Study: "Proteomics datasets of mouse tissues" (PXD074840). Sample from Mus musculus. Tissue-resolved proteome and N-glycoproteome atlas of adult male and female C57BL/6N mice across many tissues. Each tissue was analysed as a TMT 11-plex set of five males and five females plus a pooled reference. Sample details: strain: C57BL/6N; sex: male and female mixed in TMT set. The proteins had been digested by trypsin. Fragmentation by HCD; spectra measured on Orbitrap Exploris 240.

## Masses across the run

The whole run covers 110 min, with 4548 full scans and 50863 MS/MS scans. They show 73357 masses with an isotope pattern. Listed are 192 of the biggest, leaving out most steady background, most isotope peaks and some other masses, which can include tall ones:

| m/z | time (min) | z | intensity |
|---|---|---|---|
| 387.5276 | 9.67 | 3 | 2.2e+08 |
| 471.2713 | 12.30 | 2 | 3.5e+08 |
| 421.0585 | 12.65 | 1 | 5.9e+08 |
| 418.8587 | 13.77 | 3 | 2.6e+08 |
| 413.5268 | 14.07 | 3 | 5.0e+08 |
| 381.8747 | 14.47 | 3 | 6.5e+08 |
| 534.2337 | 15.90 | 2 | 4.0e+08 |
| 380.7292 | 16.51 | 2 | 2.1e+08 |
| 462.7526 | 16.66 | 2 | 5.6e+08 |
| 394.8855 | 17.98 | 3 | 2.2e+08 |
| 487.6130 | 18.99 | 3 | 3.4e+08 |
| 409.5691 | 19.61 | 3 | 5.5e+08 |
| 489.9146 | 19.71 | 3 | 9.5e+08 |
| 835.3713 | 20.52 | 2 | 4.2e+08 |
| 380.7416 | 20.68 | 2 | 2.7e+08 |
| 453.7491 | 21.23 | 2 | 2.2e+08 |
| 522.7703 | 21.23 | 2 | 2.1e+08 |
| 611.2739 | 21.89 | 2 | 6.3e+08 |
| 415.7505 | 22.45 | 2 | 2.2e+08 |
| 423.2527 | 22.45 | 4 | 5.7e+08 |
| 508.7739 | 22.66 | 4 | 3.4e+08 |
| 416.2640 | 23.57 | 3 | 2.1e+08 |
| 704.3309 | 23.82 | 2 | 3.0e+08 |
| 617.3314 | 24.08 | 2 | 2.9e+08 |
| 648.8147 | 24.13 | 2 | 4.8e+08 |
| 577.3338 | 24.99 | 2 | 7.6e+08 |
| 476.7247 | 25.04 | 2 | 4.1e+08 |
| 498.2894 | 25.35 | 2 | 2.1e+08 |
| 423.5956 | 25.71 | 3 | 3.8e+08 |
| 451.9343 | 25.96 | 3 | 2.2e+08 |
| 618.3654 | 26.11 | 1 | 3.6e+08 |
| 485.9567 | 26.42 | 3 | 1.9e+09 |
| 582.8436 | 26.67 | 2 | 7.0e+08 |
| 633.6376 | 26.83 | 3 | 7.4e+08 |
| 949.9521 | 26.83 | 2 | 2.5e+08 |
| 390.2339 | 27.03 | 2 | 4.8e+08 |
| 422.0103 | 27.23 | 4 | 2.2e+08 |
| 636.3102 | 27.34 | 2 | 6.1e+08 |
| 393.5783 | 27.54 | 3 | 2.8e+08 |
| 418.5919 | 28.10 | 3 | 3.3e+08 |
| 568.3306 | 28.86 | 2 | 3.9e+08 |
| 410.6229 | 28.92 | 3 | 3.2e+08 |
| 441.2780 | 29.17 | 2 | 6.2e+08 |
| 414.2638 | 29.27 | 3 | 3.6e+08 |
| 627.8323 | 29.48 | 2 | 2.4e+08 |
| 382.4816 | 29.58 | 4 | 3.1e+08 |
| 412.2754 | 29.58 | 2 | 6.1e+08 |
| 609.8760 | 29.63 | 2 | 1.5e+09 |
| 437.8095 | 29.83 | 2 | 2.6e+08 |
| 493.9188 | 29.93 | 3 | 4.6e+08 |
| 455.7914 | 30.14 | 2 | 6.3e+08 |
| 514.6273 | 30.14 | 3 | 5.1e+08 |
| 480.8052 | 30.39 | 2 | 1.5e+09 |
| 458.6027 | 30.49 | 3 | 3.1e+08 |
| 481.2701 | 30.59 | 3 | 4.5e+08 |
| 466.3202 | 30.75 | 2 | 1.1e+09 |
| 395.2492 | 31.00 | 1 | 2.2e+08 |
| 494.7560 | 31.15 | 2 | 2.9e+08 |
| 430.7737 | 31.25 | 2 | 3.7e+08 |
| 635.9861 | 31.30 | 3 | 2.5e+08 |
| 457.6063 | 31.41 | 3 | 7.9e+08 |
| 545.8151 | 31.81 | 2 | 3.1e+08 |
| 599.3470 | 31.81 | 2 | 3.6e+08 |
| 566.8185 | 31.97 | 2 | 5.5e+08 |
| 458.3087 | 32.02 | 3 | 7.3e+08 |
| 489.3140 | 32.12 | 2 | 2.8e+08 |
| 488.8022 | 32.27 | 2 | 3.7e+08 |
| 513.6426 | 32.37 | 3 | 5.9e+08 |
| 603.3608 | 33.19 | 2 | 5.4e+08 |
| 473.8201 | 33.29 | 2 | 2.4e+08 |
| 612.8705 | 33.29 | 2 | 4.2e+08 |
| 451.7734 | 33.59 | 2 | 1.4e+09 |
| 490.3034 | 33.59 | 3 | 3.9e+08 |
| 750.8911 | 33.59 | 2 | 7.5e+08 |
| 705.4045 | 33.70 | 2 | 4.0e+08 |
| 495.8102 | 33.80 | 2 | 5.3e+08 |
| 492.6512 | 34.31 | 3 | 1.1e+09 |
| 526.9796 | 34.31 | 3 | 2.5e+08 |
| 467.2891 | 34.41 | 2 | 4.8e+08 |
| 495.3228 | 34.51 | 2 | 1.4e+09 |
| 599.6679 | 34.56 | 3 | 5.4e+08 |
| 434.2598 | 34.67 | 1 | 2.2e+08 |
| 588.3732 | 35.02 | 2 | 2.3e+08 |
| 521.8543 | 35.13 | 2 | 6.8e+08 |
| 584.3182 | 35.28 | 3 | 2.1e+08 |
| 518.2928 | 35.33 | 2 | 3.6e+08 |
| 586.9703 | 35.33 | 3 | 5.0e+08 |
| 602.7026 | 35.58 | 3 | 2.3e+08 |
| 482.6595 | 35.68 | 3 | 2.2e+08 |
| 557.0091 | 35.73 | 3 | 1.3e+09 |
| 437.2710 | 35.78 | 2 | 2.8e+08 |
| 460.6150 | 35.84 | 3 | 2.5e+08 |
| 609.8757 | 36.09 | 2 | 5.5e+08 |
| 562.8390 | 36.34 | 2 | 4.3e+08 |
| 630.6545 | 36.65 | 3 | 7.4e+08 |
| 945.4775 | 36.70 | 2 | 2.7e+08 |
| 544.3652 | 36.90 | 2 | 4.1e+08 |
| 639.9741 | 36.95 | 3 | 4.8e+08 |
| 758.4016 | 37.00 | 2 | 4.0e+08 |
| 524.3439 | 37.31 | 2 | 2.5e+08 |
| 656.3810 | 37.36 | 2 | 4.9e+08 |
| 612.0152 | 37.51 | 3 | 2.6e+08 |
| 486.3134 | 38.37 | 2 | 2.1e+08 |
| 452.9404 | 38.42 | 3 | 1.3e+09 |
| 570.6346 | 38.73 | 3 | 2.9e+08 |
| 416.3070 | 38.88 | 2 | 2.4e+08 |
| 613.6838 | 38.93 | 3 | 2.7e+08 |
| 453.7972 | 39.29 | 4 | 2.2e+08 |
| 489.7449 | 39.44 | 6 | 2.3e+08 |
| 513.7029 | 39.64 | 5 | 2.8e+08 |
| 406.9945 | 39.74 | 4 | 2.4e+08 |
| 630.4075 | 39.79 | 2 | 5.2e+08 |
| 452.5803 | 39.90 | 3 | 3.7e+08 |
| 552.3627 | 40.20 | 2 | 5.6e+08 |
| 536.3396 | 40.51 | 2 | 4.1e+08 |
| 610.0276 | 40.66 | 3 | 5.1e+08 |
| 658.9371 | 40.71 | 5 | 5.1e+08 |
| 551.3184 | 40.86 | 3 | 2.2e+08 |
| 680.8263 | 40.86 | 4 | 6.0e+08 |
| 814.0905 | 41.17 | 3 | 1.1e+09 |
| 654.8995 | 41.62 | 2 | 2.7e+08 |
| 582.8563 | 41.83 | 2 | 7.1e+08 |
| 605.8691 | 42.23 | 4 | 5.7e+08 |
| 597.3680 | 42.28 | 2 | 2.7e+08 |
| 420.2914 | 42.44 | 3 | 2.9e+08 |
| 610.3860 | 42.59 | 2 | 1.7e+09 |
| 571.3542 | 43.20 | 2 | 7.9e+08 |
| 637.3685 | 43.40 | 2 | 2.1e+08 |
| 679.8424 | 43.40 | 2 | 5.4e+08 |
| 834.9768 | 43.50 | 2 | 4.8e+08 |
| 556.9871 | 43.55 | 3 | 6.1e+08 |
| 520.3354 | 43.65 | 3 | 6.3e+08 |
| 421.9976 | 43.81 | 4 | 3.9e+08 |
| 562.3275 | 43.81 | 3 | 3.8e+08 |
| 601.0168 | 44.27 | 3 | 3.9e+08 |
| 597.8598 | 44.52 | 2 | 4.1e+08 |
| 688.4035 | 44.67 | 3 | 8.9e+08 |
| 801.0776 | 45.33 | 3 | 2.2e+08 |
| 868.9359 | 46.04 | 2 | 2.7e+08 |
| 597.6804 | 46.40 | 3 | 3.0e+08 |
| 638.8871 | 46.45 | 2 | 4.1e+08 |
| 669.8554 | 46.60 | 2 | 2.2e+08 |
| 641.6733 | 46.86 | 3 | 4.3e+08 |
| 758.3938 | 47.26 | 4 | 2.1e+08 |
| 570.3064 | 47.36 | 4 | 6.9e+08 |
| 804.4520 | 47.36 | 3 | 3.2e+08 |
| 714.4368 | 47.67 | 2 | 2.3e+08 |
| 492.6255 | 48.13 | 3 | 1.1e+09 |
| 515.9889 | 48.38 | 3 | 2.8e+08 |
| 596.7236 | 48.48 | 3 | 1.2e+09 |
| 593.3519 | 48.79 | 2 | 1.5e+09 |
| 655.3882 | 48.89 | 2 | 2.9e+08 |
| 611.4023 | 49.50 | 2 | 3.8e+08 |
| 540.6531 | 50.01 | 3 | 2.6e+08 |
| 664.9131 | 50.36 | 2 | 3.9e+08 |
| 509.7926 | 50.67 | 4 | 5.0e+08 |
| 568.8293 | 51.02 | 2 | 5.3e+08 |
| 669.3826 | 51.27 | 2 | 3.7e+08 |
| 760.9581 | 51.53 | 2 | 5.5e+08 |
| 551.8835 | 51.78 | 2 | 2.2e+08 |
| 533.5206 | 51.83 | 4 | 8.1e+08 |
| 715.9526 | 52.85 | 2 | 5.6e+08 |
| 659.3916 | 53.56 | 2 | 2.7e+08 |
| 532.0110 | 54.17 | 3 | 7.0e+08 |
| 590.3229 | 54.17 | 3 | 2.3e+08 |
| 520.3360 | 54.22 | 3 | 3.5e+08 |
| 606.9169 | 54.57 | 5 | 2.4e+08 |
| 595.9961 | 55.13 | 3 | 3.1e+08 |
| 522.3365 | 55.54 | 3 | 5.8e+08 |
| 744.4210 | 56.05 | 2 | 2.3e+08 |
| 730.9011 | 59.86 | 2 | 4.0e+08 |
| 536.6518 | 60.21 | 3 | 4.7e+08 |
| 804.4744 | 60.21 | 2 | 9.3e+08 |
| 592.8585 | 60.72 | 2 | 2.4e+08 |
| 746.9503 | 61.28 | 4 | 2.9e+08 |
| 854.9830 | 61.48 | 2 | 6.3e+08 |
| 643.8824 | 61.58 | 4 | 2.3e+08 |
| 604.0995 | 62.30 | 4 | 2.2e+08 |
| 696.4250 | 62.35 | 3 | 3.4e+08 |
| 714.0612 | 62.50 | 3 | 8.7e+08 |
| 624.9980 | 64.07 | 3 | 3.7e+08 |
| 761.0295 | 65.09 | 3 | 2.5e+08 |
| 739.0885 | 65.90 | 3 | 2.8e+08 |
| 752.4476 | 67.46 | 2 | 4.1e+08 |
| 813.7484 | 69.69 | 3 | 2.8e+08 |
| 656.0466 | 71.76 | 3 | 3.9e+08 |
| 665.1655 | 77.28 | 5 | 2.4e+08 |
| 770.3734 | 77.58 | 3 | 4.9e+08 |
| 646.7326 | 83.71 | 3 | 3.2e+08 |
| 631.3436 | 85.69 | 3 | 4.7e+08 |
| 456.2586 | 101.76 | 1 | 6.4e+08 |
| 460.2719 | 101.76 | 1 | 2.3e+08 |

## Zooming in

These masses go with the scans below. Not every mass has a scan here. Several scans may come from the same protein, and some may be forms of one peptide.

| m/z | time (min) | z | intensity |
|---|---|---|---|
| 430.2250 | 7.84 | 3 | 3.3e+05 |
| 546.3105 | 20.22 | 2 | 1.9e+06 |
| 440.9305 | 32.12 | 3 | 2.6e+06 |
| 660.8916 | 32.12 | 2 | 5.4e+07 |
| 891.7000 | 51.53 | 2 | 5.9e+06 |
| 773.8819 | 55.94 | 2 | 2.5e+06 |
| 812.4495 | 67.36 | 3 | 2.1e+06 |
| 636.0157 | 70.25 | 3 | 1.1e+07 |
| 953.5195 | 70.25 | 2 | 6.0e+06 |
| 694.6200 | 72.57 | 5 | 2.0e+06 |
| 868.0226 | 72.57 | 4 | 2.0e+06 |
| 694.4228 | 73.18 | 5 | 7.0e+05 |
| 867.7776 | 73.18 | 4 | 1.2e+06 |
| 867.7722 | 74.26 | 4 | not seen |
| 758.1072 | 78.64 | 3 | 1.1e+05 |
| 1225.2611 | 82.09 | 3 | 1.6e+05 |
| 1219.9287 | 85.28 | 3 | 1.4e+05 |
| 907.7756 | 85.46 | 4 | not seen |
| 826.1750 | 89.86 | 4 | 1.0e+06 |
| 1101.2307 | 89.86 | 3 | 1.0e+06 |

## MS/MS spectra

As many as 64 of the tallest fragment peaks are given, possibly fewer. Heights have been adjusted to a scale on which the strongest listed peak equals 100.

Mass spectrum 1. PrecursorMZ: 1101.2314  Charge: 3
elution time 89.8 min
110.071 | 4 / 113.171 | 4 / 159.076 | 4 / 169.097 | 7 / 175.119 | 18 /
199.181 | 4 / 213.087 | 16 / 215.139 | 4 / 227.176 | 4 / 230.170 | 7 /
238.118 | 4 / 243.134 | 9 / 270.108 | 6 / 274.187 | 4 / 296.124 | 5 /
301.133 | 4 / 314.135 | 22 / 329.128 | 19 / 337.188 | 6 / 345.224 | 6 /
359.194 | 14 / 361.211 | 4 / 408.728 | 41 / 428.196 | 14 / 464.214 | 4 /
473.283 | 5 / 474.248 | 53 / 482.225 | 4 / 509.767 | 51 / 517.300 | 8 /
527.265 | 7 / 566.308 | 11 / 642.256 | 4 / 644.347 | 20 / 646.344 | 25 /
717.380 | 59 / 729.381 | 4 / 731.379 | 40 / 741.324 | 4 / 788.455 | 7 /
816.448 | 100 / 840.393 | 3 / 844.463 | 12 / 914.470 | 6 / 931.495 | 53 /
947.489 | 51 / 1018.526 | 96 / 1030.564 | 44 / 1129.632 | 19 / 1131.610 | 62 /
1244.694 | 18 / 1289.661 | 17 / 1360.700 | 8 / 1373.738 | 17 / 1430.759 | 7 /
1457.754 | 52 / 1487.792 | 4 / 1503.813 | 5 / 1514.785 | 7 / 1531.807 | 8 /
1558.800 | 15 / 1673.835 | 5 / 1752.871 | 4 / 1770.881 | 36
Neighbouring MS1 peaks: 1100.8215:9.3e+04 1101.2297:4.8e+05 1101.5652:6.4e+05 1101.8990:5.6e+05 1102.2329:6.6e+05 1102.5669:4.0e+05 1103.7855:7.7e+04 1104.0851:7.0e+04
Annotation: 175.119 y1, 274.187 y2, 345.224 y3, 473.283 y4, 644.347 y6, 731.379 y7, 844.463 y8, 931.495 y9, 1030.564 y10, 1129.632 y11, 1289.661 y12, 1360.700 y13, 1457.754 y14, 729.381 y14²⁺, 1558.800 y15, 1673.835 y16, 1770.881 y17, 361.211 b1, 517.300 b3, 646.344 b4, 717.380 b5, 816.448 b6, 947.489 b7, 1018.526 b8, 1131.610 b9, 1244.694 b10, 1373.738 b11, 1430.759 b12, 1531.807 b13, 914.470 y9-NH3, 1752.871 y17-H2O, 788.455 a6, 1503.813 a13, 159.076 int GT, 169.097 int PA, 199.181 int LL-CO, 213.087 int PD, 215.139 int LE-CO, 227.176 int LL, 243.134 int LE, 296.124 int TPD-H2O, 314.135 int TPD, 329.128 int PAC(+57.02), 428.196 int PAC(+57.02)V, 482.225 int PDTPA, 527.265 int PAC(+57.02)VV, 642.256 int PDTPAC(+57.02), 230.170 intact tag
Candidates, best first:
1. (+229.16)-MGVEAVMALLEGTPDTPAC(+57.02)VVSLSGNQAVR (99%)

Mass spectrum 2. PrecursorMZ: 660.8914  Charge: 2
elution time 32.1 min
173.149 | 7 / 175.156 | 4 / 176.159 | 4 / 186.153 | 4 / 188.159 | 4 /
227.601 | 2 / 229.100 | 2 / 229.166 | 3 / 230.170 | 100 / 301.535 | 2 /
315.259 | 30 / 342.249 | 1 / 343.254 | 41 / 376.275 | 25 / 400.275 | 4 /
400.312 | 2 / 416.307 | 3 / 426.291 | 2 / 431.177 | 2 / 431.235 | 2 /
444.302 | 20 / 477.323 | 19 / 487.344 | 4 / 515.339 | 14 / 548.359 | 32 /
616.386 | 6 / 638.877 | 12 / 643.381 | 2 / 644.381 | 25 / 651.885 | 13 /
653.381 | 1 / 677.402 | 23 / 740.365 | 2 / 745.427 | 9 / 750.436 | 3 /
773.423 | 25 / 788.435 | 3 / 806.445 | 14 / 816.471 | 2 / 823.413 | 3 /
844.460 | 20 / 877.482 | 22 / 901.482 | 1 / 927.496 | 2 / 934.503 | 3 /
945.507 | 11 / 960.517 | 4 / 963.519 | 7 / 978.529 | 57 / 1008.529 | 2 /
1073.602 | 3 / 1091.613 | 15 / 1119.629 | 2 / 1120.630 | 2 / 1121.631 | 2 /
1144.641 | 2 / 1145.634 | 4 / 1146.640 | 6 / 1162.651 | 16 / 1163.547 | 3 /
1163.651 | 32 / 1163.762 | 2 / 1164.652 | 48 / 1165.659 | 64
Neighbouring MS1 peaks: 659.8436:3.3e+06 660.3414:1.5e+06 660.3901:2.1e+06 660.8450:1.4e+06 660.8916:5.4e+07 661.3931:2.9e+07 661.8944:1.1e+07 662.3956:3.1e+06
Annotation: 376.275 y1, 477.323 y2, 548.359 y3, 677.402 y4, 806.445 y5, 877.482 y6, 978.529 y7, 343.254 b1, 444.302 b2, 515.339 b3, 644.381 b4, 773.423 b5, 844.460 b6, 945.507 b7, 788.435 y5-H2O, 960.517 y7-H2O, 426.291 b2-H2O, 927.496 b7-H2O, 315.259 a1, 416.307 a2, 487.344 a3, 616.386 a4, 745.427 a5, 816.471 a6, 651.885 prec-H2O²⁺, 431.177 int TAEE, 230.170 intact tag
Candidates, best first:
1. (+229.16)-ITAEEATK(+229.16) (99%)

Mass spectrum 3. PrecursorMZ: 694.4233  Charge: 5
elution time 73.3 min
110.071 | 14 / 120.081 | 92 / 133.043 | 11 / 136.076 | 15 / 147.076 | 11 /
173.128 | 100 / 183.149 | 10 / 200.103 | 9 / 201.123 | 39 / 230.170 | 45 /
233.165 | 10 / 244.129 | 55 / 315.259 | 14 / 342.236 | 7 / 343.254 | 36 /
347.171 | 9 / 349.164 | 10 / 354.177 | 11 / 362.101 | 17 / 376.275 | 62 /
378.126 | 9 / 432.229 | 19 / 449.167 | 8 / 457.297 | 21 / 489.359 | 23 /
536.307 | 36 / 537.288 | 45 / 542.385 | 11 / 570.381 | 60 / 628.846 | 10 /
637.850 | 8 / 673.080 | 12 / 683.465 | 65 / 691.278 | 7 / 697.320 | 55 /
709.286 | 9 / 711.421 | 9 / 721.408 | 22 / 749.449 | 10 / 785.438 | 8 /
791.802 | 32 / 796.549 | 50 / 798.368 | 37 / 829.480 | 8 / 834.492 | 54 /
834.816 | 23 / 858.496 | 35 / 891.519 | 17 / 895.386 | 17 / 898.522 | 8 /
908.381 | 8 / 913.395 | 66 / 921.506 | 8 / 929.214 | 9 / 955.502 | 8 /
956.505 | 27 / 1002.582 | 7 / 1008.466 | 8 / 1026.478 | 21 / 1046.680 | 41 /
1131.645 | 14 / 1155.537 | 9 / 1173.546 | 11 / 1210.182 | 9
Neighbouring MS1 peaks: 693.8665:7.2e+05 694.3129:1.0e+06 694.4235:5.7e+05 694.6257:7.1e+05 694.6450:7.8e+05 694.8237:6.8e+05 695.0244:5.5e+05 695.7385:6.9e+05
Annotation: 376.275 y1, 489.359 y2, 921.506 y6, 1131.645 y8, 673.080 y12³⁺, 711.421 y13³⁺, 791.802 y16³⁺, 834.816 y17³⁺, 858.496 y18³⁺, 891.519 y19³⁺, 929.214 y20³⁺, 343.254 b1, 457.297 b2, 570.381 b3, 683.465 b4, 796.549 b5, 315.259 a1, 542.385 a3, 230.170 intact tag
Candidates, best first:
1. (+229.16)-LNIIIVAEGAIDK(+229.16)NGK(+229.16)PITSEDIK(+229.16) (99%)

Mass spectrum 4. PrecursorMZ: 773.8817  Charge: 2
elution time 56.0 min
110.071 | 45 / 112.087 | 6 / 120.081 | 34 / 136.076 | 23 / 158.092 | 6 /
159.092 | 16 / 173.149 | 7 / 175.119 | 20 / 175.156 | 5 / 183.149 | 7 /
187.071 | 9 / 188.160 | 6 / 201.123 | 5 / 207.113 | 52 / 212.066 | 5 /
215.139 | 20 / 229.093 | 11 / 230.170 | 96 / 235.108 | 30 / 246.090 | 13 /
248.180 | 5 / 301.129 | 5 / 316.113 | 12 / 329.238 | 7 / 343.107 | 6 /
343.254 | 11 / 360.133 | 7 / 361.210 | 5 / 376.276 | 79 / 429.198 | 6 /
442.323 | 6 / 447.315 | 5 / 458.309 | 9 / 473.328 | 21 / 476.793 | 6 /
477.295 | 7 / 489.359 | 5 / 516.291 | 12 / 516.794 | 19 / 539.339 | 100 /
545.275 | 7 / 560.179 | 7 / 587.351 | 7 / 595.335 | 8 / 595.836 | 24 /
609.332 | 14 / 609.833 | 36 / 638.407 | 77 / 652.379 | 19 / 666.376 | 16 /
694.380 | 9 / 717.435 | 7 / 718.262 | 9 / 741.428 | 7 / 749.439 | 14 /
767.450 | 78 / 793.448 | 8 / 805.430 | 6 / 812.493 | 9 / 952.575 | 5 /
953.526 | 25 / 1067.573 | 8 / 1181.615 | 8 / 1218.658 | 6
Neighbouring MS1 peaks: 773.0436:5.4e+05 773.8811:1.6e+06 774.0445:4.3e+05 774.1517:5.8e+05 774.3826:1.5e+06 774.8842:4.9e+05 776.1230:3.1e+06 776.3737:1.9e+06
Annotation: 376.276 y1, 539.339 y2, 638.407 y3, 767.450 y4, 953.526 y5, 1067.573 y6, 1181.615 y7, 235.108 b2, 749.439 y4-H2O, 207.113 a2, 229.093 int NN, 246.090 int MN, 301.129 int NW, 360.133 int MNN, 120.081 F immonium, 136.076 Y immonium, 159.092 W immonium, 230.170 intact tag
Candidates, best first:
1. SFMNNWEVYK(+229.16) (99%)

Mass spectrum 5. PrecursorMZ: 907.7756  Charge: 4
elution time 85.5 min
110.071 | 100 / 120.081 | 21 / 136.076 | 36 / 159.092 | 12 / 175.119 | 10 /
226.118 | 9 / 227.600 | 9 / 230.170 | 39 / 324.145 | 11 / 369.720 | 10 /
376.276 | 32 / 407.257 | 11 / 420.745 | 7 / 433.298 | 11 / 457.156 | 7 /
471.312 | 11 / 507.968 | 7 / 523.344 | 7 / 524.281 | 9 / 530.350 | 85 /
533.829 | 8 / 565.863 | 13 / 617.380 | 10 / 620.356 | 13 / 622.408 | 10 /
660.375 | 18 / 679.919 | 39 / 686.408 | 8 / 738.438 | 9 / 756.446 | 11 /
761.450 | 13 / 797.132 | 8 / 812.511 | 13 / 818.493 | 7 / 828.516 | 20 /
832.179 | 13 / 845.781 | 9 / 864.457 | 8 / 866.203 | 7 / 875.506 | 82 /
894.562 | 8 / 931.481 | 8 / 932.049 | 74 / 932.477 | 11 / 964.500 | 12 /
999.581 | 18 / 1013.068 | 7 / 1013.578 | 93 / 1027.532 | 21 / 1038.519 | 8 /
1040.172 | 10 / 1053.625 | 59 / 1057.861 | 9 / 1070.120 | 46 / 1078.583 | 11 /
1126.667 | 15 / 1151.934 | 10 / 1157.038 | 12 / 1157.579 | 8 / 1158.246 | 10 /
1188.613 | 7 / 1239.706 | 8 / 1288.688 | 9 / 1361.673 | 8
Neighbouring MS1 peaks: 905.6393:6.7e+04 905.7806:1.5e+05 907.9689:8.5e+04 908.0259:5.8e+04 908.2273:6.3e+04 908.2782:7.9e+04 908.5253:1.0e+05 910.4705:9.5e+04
Annotation: 376.276 y1, 433.298 y2, 530.350 y3, 828.516 y6, 1053.625 y8, 1239.706 y9, 620.356 y9²⁺, 660.375 b4, 565.863 b6²⁺, 622.408 b7²⁺, 679.919 b8²⁺, 761.450 b9²⁺, 875.506 b11²⁺, 932.049 b12²⁺, 1013.578 b13²⁺, 1070.120 b14²⁺, 1126.667 b15²⁺, 797.132 b16³⁺, 226.118 int PQ, 324.145 int HW, 524.281 int PQGLQ, 110.071 H immonium, 136.076 Y immonium, 159.092 W immonium, 230.170 intact tag
Candidates, best first:
1. (+229.16)-TLTDLK(+229.16)LDYLDLYLIHWPQGLQPGK(+229.16) (99%)

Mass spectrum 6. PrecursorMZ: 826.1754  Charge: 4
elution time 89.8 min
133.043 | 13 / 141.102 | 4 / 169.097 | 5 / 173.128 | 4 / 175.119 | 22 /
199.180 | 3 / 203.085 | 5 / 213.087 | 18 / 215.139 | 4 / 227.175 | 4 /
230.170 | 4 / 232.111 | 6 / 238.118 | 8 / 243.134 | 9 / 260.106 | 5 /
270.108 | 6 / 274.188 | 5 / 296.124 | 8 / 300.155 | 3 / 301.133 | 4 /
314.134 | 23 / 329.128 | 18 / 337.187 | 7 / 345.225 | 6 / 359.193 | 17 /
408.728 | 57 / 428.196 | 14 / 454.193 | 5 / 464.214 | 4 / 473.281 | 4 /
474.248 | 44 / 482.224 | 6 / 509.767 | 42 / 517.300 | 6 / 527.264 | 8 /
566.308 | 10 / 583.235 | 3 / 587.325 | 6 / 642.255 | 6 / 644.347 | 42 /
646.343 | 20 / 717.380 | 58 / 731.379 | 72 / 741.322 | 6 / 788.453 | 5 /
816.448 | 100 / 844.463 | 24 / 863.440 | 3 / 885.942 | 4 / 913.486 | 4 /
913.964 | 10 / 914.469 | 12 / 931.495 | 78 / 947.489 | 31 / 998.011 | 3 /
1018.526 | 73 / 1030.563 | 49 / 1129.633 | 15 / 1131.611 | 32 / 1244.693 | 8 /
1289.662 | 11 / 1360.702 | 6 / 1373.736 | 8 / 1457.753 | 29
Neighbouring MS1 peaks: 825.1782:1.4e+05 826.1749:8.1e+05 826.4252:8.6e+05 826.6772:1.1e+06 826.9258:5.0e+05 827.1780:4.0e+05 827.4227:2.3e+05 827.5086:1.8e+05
The same neutral mass as scan 1, in a different charge state and at about the same time. Recurring here: scan 1's y7, y8, y9, y10, y11, y12, y13 and y14.
Annotation: 175.119 y1, 274.188 y2, 345.225 y3, 473.281 y4, 587.325 y5, 644.347 y6, 731.379 y7, 844.463 y8, 931.495 y9, 1030.563 y10, 1129.633 y11, 1289.662 y12, 1360.702 y13, 1457.753 y14, 885.942 y17²⁺, 517.300 b3, 646.343 b4, 717.380 b5, 816.448 b6, 947.489 b7, 1018.526 b8, 1131.611 b9, 1244.693 b10, 1373.736 b11, 913.486 y9-H2O, 914.469 y9-NH3, 788.453 a6, 141.102 int PA-CO, 169.097 int PA, 199.180 int LL-CO, 203.085 int MA, 213.087 int PD, 215.139 int LE-CO, 227.175 int LL, 232.111 int C(+57.02)V-CO, 243.134 int LE, 260.106 int C(+57.02)V, 296.124 int TPD-H2O, 300.155 int VEA, 314.134 int TPD, 329.128 int PAC(+57.02), 428.196 int PAC(+57.02)V, 482.224 int PDTPA, 527.264 int PAC(+57.02)VV, 642.255 int PDTPAC(+57.02), 133.043 C(cam) immonium, 230.170 intact tag
Candidates, best first:
1. (+229.16)-MGVEAVMALLEGTPDTPAC(+57.02)VVSLSGNQAVR (99%)

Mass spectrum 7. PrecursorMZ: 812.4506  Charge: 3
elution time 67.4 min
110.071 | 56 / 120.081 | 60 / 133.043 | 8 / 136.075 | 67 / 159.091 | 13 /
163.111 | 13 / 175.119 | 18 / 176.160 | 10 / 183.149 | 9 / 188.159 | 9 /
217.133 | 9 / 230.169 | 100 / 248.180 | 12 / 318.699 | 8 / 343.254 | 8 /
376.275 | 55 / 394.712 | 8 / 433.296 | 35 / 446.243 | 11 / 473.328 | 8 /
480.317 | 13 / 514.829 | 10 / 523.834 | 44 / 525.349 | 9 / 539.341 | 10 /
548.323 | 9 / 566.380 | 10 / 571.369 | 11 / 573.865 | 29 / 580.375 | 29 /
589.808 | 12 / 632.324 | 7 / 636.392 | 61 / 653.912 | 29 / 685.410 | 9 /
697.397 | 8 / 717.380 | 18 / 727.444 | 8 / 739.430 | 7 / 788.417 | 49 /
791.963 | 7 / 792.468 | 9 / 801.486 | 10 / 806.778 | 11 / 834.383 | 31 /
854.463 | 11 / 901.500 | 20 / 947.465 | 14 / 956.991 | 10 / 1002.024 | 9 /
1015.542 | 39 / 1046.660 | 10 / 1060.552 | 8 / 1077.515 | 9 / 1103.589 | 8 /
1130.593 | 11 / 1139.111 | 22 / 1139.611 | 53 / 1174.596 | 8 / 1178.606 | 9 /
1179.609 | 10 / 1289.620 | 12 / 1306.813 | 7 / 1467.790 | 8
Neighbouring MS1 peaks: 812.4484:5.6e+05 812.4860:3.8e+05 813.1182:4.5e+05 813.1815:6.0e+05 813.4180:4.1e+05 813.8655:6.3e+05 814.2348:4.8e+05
Annotation: 376.275 y1, 433.296 y2, 548.323 y3, 573.865 y6²⁺, 801.486 y10²⁺, 446.243 b2, 632.324 b3, 834.383 b5, 947.465 b6, 1060.552 b7, 1174.596 b8, 1289.620 b9, 1002.024 b13²⁺, 806.778 prec-NH3³⁺, 159.091 W immonium, 230.169 intact tag
Candidates, best first:
1. (+229.16)-SEWSDLLNDLQK(+229.16)DGK(+229.16) (99%)

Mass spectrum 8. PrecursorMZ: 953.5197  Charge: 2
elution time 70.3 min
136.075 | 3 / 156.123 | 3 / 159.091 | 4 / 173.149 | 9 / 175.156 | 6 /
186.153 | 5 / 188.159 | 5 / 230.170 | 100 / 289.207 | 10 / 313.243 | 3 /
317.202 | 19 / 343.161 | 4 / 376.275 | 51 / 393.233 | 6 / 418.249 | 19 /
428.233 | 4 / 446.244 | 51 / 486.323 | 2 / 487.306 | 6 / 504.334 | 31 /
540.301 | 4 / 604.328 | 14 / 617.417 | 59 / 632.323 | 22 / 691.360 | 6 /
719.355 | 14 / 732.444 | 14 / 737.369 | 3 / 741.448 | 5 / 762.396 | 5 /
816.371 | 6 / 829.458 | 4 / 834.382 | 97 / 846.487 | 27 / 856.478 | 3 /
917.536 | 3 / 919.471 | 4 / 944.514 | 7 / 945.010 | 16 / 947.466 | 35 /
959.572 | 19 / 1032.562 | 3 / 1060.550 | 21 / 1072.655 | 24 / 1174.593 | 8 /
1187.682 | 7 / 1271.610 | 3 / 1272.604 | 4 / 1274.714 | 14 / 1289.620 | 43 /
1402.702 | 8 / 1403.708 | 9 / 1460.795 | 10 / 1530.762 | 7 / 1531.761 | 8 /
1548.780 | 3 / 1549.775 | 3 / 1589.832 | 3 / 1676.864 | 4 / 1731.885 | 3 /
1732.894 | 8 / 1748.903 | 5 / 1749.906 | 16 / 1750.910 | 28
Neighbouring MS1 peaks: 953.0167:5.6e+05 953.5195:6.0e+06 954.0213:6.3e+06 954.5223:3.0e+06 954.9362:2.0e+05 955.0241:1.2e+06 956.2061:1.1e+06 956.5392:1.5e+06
Against scan 7, this peptide measures about 529.31 Da lighter. Shared peaks include scan 7's b2, b3, b5, b6, b7, b8, b9 and y1.
Annotation: 376.275 y1, 504.334 y2, 617.417 y3, 732.444 y4, 846.487 y5, 959.572 y6, 1072.655 y7, 1187.682 y8, 1274.714 y9, 1460.795 y10, 1589.832 y11, 317.202 b1, 446.244 b2, 632.323 b3, 719.355 b4, 834.382 b5, 947.466 b6, 1060.550 b7, 1174.593 b8, 1289.620 b9, 1402.702 b10, 1530.762 b11, 486.323 y2-H2O, 487.306 y2-NH3, 829.458 y5-NH3, 428.233 b2-H2O, 816.371 b5-H2O, 1271.610 b9-H2O, 1272.604 b9-NH3, 289.207 a1, 418.249 a2, 604.328 a3, 691.360 a4, 919.471 a6, 944.514 prec-H2O²⁺, 945.010 prec-NH3²⁺, 343.161 int LND, 159.091 W immonium, 230.170 intact tag, 1403.708 b10 iso1, 1531.761 b11 iso1
Candidates, best first:
1. (+229.16)-SEWSDLLNDLQK(+229.16) (99%)

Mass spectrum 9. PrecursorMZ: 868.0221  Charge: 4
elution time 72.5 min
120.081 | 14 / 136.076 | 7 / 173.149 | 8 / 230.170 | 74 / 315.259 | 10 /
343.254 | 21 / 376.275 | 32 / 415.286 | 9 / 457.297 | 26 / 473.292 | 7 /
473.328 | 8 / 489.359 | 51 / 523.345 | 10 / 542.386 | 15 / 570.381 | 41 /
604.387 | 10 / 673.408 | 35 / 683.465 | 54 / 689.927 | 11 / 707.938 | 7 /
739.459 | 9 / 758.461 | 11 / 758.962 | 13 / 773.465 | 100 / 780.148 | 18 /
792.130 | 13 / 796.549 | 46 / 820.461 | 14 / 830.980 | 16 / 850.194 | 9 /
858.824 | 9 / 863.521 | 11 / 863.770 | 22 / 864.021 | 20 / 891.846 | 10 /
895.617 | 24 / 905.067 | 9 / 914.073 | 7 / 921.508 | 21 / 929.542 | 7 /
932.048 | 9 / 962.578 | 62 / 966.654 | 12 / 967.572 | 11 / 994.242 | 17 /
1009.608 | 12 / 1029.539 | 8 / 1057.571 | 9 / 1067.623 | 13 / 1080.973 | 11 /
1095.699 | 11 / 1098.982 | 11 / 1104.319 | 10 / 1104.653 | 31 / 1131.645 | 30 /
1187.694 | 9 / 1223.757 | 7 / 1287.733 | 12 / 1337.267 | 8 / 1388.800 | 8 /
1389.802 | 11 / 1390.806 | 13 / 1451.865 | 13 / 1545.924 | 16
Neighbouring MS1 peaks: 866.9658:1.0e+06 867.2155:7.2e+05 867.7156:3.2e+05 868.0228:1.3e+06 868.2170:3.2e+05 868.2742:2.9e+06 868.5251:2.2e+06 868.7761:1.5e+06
Against scan 3, this peptide measures about 0.98 Da heavier. The peaks in common include that scan's b2, b3, b4, b5, y1, y2, y6 and y8. Shifted by that mass, divided by the ion's charge: that scan's y12³⁺ to 673.408, y16³⁺ to 792.130, y18³⁺ to 858.824, y19³⁺ to 891.846, y20³⁺ to 929.542.
Annotation: 376.275 y1, 489.359 y2, 604.387 y3, 820.461 y5, 921.508 y6, 1131.645 y8, 1545.924 y10, 773.465 y10²⁺, 830.980 y11²⁺, 1009.608 y12²⁺, 673.408 y12³⁺, 1187.694 y16²⁺, 792.130 y16³⁺, 1287.733 y18²⁺, 858.824 y18³⁺, 1337.267 y19²⁺, 891.846 y19³⁺, 929.542 y20³⁺, 343.254 b1, 457.297 b2, 570.381 b3, 683.465 b4, 796.549 b5, 895.617 b6, 966.654 b7, 1095.699 b8, 1223.757 b10, 1451.865 b12, 905.067 b13²⁺, 962.578 b14²⁺, 780.148 b16³⁺, 850.194 b18³⁺, 994.242 b22³⁺, 315.259 a1, 542.386 a3, 863.521 prec-H2O⁴⁺, 863.770 prec-NH3⁴⁺, 415.286 int GK(+229.16), 473.292 int DK(+229.16), 230.170 intact tag, 864.021 prec-NH3⁴⁺ iso1
Candidates, best first:
1. (+229.16)-LNIIIVAEGAIDK(+229.16)N(+0.98)GK(+229.16)PITSEDIK(+229.16) (99%)

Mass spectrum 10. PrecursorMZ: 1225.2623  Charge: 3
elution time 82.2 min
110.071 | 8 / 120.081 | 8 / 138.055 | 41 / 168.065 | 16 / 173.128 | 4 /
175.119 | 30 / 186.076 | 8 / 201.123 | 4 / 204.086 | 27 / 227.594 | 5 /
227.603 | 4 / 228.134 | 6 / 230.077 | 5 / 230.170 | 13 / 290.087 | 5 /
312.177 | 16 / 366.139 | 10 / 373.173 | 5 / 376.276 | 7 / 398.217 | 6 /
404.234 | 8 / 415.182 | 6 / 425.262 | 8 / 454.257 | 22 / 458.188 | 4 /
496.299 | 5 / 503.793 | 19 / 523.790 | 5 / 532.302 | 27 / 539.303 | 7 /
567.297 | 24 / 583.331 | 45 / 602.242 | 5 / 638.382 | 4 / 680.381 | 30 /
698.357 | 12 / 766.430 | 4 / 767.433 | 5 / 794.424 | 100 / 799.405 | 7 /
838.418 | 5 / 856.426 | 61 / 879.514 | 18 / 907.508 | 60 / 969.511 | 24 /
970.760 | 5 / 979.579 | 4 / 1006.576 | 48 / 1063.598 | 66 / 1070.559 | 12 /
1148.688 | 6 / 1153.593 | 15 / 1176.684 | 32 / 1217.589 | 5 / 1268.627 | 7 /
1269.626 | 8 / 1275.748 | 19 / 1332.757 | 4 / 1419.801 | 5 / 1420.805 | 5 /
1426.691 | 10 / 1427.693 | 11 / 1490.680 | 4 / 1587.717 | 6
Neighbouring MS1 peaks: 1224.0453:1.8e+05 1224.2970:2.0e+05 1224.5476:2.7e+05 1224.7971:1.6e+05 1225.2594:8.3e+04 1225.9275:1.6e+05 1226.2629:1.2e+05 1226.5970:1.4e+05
Annotation: 175.119 y1, 312.177 y2, 425.262 y3, 496.299 y4, 583.331 y5, 698.357 y6, 799.405 y7, 856.426 y8, 969.511 y9, 1070.559 y10, 1217.589 y11, 1490.680 y14, 404.234 b2, 567.297 b3, 680.381 b4, 794.424 b5, 907.508 b6, 1006.576 b7, 1063.598 b8, 1176.684 b9, 1275.748 b10, 1419.801 b12, 838.418 y8-H2O, 1153.593 y11-CH4SO, 1268.627 y12-CH4SO, 1426.691 y14-CH4SO, 539.303 a3, 766.430 a5, 879.514 a6, 1148.688 a9, 173.128 int SI-CO, 201.123 int SI, 228.134 int LN, 230.077 int DN, 373.173 int GSID, 458.188 int IDND, 110.071 H immonium, 120.081 F immonium, 230.170 intact tag, 1269.626 y12-CH4SO iso1, 1420.805 b12 iso1, 1427.693 y14-CH4SO iso1
Candidates, best first:
1. (+229.16)-SSYLNIVGLVGSIDNDFC(+57.02)GTDM(+15.99)TIGTDSALHR (99%)

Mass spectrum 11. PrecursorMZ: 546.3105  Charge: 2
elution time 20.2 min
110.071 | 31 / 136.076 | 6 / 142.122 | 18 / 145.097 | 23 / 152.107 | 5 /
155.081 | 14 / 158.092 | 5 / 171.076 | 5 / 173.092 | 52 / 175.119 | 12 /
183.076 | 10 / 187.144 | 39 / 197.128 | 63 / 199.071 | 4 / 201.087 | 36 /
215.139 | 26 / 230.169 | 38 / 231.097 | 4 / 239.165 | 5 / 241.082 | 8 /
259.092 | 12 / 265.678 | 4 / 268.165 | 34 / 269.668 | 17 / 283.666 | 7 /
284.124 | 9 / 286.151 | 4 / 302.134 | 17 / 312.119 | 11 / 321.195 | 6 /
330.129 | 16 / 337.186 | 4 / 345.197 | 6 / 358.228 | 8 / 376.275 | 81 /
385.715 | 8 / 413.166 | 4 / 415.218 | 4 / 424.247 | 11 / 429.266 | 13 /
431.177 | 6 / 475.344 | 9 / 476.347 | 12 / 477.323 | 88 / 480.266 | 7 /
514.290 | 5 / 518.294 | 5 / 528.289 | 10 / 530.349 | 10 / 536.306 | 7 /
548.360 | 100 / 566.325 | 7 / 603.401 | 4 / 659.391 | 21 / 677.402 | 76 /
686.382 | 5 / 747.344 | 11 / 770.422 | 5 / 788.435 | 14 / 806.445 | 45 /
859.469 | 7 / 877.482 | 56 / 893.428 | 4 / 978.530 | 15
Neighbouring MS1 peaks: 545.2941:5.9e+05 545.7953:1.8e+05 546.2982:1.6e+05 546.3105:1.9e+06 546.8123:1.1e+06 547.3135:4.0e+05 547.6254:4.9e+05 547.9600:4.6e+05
Against scan 2, this peptide measures about 229.16 Da lighter. Shared peaks include that scan's y1, y2, y3, y4, y5, y6 and y7. Moved by the same mass: scan 2's b2 to 215.139, b4 to 415.218.
Annotation: 376.275 y1, 477.323 y2, 548.360 y3, 677.402 y4, 806.445 y5, 877.482 y6, 978.530 y7, 215.139 b2, 415.218 b4, 530.349 y3-H2O, 659.391 y4-H2O, 788.435 y5-H2O, 859.469 y6-H2O, 197.128 b2-H2O, 268.165 b3-H2O, 187.144 a2, 145.097 int TA-CO, 155.081 int TA-H2O, 173.092 int TA, 183.076 int AE-H2O, 201.087 int AE, 231.097 int EE-CO, 241.082 int EE-H2O, 259.092 int EE, 284.124 int TAE-H2O, 302.134 int TAE, 312.119 int AEE-H2O, 330.129 int AEE, 431.177 int TAEE, 230.169 intact tag
Candidates, best first:
1. ITAEEATK(+229.16) (99%)

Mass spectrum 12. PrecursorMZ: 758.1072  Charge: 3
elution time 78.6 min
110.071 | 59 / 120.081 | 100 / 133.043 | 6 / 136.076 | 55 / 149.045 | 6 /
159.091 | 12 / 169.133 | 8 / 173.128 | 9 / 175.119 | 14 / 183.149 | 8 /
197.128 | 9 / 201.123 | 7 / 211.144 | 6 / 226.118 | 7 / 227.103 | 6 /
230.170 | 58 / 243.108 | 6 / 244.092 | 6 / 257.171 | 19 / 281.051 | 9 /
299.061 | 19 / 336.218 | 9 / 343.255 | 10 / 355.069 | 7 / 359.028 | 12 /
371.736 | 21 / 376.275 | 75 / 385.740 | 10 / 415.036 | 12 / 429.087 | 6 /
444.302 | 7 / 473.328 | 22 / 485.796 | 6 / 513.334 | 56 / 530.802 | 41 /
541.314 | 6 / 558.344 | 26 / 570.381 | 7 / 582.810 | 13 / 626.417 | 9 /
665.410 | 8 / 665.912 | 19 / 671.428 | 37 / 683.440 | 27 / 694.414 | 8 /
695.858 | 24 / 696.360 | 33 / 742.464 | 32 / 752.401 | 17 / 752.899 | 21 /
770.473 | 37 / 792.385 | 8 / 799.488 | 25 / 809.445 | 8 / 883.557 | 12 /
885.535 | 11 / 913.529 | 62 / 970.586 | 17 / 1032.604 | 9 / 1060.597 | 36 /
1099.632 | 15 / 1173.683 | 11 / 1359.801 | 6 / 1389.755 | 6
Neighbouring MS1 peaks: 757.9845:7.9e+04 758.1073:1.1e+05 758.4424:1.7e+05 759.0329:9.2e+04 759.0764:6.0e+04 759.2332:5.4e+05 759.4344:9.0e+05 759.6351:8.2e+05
Annotation: 376.275 y1, 513.334 y2, 257.171 y2²⁺, 626.417 y3, 683.440 y4, 770.473 y5, 385.740 y5²⁺, 883.557 y6, 970.586 y7, 485.796 y7²⁺, 1099.632 y8, 444.302 b2, 558.344 b3, 671.428 b4, 742.464 b5, 799.488 b6, 913.529 b7, 1060.597 b8, 1173.683 b9, 1389.755 b11, 541.314 b3-NH3, 885.535 a7, 1032.604 a8, 173.128 int SL-CO, 201.123 int SL, 243.108 int AGN, 110.071 H immonium, 120.081 F immonium, 230.170 intact tag
Candidates, best first:
1. (+229.16)-TLNLAGNFLESLSGLHK(+229.16) (99%)

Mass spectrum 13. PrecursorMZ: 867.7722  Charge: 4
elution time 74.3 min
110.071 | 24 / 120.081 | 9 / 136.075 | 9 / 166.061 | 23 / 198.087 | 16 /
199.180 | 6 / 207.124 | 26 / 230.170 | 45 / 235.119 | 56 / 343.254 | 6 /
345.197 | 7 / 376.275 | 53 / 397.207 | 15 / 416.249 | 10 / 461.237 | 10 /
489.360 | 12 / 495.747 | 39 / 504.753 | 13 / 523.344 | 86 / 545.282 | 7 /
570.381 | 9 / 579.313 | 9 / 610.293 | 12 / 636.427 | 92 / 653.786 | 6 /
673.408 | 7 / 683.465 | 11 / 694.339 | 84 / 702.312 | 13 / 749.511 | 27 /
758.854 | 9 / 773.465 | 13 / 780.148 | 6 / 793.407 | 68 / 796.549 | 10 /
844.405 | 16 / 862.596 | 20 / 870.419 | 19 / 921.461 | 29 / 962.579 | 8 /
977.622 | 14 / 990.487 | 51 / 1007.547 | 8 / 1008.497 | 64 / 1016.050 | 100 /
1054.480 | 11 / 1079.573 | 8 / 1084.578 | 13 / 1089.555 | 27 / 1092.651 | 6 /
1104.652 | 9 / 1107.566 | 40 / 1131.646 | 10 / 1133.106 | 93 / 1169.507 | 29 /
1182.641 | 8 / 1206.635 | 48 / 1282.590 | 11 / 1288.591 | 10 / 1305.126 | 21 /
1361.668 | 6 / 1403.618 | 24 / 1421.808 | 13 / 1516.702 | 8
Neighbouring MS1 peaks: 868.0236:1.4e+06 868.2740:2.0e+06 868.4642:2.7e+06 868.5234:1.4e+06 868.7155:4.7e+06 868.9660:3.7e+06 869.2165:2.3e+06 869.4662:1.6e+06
The same neutral mass as scan 3, in a different charge state. Recurring here: that scan's b1, b3, b4, b5, y1, y2 and y8.
Annotation: 376.275 y1, 489.360 y2, 1131.646 y8, 773.465 y10²⁺, 343.254 b1, 570.381 b3, 683.465 b4, 796.549 b5, 230.170 intact tag
Candidates, best first:
1. (+229.16)-LNIIIVAEGAIDK(+229.16)NGK(+229.16)PITSEDIK(+229.16) (90%)
Probable second peptide in the scan: (+229.16)-WYDVQSVVPHPGSRPDSLEDDLILFK(+229.16) (4+), giving 523.344 y2, 579.313 b2, 636.427 y3, 694.339 b3, 749.511 y4, 793.407 b4, 862.596 y5, 921.461 b5, 977.622 y6, 1008.497 b6, 1092.651 y7, 1107.566 b7, 1206.635 b8, 1421.808 y10

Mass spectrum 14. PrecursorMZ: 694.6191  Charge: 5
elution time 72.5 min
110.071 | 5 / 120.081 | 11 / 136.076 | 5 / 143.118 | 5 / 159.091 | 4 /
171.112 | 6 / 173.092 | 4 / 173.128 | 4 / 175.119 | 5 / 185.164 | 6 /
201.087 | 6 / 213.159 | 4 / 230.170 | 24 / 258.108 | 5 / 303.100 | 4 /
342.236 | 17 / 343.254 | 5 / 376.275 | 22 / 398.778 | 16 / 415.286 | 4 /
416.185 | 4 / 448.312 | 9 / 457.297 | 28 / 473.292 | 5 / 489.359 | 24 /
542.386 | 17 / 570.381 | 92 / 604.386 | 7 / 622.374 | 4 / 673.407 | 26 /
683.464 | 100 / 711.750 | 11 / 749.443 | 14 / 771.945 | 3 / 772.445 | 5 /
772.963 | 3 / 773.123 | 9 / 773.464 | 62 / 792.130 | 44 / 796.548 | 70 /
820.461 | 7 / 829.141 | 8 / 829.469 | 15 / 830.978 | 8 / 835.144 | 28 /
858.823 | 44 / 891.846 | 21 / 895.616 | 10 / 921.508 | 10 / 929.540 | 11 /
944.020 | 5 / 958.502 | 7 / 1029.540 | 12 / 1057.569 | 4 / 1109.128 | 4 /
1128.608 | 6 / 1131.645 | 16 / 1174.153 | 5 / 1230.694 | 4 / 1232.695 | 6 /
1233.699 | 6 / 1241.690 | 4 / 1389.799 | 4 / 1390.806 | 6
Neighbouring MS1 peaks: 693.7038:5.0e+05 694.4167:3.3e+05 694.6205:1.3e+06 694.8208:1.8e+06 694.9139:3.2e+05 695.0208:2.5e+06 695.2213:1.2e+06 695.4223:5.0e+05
Same neutral mass as scan 9, at another charge and at about the same time. Recurring here: scan 9's y8, y10²⁺, y11²⁺, y12³⁺, y16³⁺, y18³⁺, y19³⁺ and y20³⁺.
Annotation: 376.275 y1, 489.359 y2, 604.386 y3, 820.461 y5, 921.508 y6, 1131.645 y8, 773.464 y10²⁺, 830.978 y11²⁺, 673.407 y12³⁺, 711.750 y13³⁺, 749.443 y14³⁺, 773.123 y15³⁺, 792.130 y16³⁺, 835.144 y17³⁺, 858.823 y18³⁺, 891.846 y19³⁺, 929.540 y20³⁺, 343.254 b1, 457.297 b2, 570.381 b3, 683.464 b4, 796.548 b5, 895.616 b6, 542.386 a3, 143.118 int VA-CO, 171.112 int VA, 173.092 int AE-CO, 185.164 int IV-CO, 201.087 int AE, 213.159 int IV, 258.108 int AEG, 415.286 int GK(+229.16), 473.292 int DK(+229.16), 230.170 intact tag
Candidates, best first:
1. (+229.16)-LNIIIVAEGAIDK(+229.16)N(+0.98)GK(+229.16)PITSEDIK(+229.16) (98%)

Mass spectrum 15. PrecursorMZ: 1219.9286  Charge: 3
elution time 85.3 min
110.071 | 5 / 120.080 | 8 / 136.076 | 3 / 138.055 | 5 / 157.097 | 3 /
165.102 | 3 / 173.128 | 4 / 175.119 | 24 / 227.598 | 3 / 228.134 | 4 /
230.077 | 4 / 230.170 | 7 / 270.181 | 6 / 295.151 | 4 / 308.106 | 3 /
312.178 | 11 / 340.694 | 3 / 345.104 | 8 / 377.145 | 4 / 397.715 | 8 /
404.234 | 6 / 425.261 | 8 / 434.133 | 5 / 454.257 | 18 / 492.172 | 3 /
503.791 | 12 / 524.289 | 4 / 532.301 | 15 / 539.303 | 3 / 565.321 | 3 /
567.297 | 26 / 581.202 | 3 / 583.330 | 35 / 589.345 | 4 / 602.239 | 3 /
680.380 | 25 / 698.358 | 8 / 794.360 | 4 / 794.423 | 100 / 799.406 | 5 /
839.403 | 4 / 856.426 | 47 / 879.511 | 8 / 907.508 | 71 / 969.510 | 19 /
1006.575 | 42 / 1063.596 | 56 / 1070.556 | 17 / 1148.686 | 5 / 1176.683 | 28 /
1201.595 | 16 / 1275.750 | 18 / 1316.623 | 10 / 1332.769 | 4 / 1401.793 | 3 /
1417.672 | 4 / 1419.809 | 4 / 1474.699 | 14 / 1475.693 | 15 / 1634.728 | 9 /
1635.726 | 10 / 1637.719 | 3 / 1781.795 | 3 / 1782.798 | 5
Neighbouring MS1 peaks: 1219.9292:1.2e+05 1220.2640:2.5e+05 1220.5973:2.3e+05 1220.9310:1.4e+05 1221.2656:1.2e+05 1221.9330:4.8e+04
Compared with scan 10, the neutral mass is about 16.00 Da lighter. Shared peaks include that scan's y2, y3, y5, y6, y7, y8, y9 and y10. Shifted by that mass: that scan's y11 to 1201.595, y14 to 1474.699.
Annotation: 175.119 y1, 312.178 y2, 425.261 y3, 583.330 y5, 698.358 y6, 799.406 y7, 856.426 y8, 969.510 y9, 1070.556 y10, 1201.595 y11, 1316.623 y12, 1417.672 y13, 1474.699 y14, 1634.728 y15, 1781.795 y16, 404.234 b2, 567.297 b3, 680.380 b4, 794.423 b5, 907.508 b6, 1006.575 b7, 1063.596 b8, 1176.683 b9, 1275.750 b10, 1332.769 b11, 1419.809 b12, 295.151 y2-NH3, 565.321 y5-H2O, 839.403 y8-NH3, 1401.793 b12-H2O, 539.303 a3, 879.511 a6, 1148.686 a9, 157.097 int VG, 228.134 int LN, 230.077 int DN, 270.181 int IVG, 308.106 int FC(+57.02), 345.104 int DND, 377.145 int NDF, 434.133 int C(+57.02)GTD, 492.172 int DNDF, 110.071 H immonium, 120.080 F immonium, 136.076 Y immonium, 230.170 intact tag, 1475.693 y14 iso1, 1635.726 y15 iso1, 1782.798 y16 iso1
Candidates, best first:
1. (+229.16)-SSYLNIVGLVGSIDNDFC(+57.02)GTDMTIGTDSALHR (99%)

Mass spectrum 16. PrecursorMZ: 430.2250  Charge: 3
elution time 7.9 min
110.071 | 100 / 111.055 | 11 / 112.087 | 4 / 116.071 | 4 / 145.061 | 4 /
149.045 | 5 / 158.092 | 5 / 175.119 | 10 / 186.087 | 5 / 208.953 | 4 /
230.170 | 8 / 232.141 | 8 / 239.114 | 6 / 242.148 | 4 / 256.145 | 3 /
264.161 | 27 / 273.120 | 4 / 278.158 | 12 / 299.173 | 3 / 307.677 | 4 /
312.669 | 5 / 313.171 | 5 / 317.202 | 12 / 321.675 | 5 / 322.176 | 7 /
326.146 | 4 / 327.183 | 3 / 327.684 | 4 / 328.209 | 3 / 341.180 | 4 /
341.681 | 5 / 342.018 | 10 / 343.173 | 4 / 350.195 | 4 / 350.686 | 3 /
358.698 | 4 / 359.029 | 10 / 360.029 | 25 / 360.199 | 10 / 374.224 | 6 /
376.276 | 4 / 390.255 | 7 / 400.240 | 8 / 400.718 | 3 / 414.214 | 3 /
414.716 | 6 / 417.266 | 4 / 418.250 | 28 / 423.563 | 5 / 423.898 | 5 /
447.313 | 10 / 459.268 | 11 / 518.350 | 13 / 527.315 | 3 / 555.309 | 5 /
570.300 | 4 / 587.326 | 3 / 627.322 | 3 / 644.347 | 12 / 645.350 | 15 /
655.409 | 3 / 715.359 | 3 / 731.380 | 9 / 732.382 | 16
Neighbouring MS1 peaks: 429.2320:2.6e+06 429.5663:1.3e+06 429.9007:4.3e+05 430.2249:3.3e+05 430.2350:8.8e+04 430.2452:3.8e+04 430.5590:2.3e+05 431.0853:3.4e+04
Annotation: 376.276 y1, 447.313 y2, 518.350 y3, 655.409 y4, 328.209 y4²⁺, 239.114 b2, 111.055 b2-H2O²⁺, 110.071 H immonium, 230.170 intact tag
Candidates, best first:
1. THEEHHAAK(+229.16) (65%)

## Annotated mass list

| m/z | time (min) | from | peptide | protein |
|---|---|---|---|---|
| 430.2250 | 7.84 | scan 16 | THEEHHAAK(+229.16) (uncertain) | Pfkm, if the peptide is right |
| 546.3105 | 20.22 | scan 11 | ITAEEATK(+229.16) | Pfkm (or a close relative) |
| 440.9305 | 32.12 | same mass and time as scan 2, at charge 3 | (+229.16)-ITAEEATK(+229.16) | Pfkm (or a close relative) |
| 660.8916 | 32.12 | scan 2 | (+229.16)-ITAEEATK(+229.16) | Pfkm (or a close relative) |
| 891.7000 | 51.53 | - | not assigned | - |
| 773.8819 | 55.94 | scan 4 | SFMNNWEVYK(+229.16) | Pfkm |
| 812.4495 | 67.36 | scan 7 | (+229.16)-SEWSDLLNDLQK(+229.16)DGK(+229.16) | Pfkm |
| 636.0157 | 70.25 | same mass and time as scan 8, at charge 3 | (+229.16)-SEWSDLLNDLQK(+229.16) | Pfkm |
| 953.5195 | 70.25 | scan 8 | (+229.16)-SEWSDLLNDLQK(+229.16) | Pfkm |
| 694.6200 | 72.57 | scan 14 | (+229.16)-LNIIIVAEGAIDK(+229.16)N(+0.98)GK(+229.16)PITSEDIK(+229.16) | Pfkm |
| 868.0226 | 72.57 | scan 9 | (+229.16)-LNIIIVAEGAIDK(+229.16)N(+0.98)GK(+229.16)PITSEDIK(+229.16) | Pfkm |
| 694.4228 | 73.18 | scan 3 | (+229.16)-LNIIIVAEGAIDK(+229.16)NGK(+229.16)PITSEDIK(+229.16) | Pfkm |
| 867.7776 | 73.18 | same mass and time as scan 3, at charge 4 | (+229.16)-LNIIIVAEGAIDK(+229.16)NGK(+229.16)PITSEDIK(+229.16) | Pfkm |
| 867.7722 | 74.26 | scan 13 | (+229.16)-LNIIIVAEGAIDK(+229.16)NGK(+229.16)PITSEDIK(+229.16) | Pfkm |
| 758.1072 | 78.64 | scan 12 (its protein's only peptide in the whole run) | (+229.16)-TLNLAGNFLESLSGLHK(+229.16) | Nisch (rests on one peptide) |
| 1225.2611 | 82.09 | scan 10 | (+229.16)-SSYLNIVGLVGSIDNDFC(+57.02)GTDM(+15.99)TIGTDSALHR | Pfkm |
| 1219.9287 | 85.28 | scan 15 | (+229.16)-SSYLNIVGLVGSIDNDFC(+57.02)GTDMTIGTDSALHR | Pfkm |
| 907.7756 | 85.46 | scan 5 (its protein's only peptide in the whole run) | (+229.16)-TLTDLK(+229.16)LDYLDLYLIHWPQGLQPGK(+229.16) | Akr1b8 (rests on one peptide) |
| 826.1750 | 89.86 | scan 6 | (+229.16)-MGVEAVMALLEGTPDTPAC(+57.02)VVSLSGNQAVR | Pfkm |
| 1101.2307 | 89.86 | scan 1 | (+229.16)-MGVEAVMALLEGTPDTPAC(+57.02)VVSLSGNQAVR | Pfkm |

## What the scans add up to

- Scans 1, 2, 3, 4, 6, 7, 8, 9, 10, 11, 13, 14 and 15: 7 peptides of ATP-dependent 6-phosphofructokinase, muscle type (Pfkm, P47857). These scans cover residues 130-184, 257-280, 316-345 and 377-386 of its 780 residues. 1 of the peptides could also come from a close relative. Scan 16 may belong here too.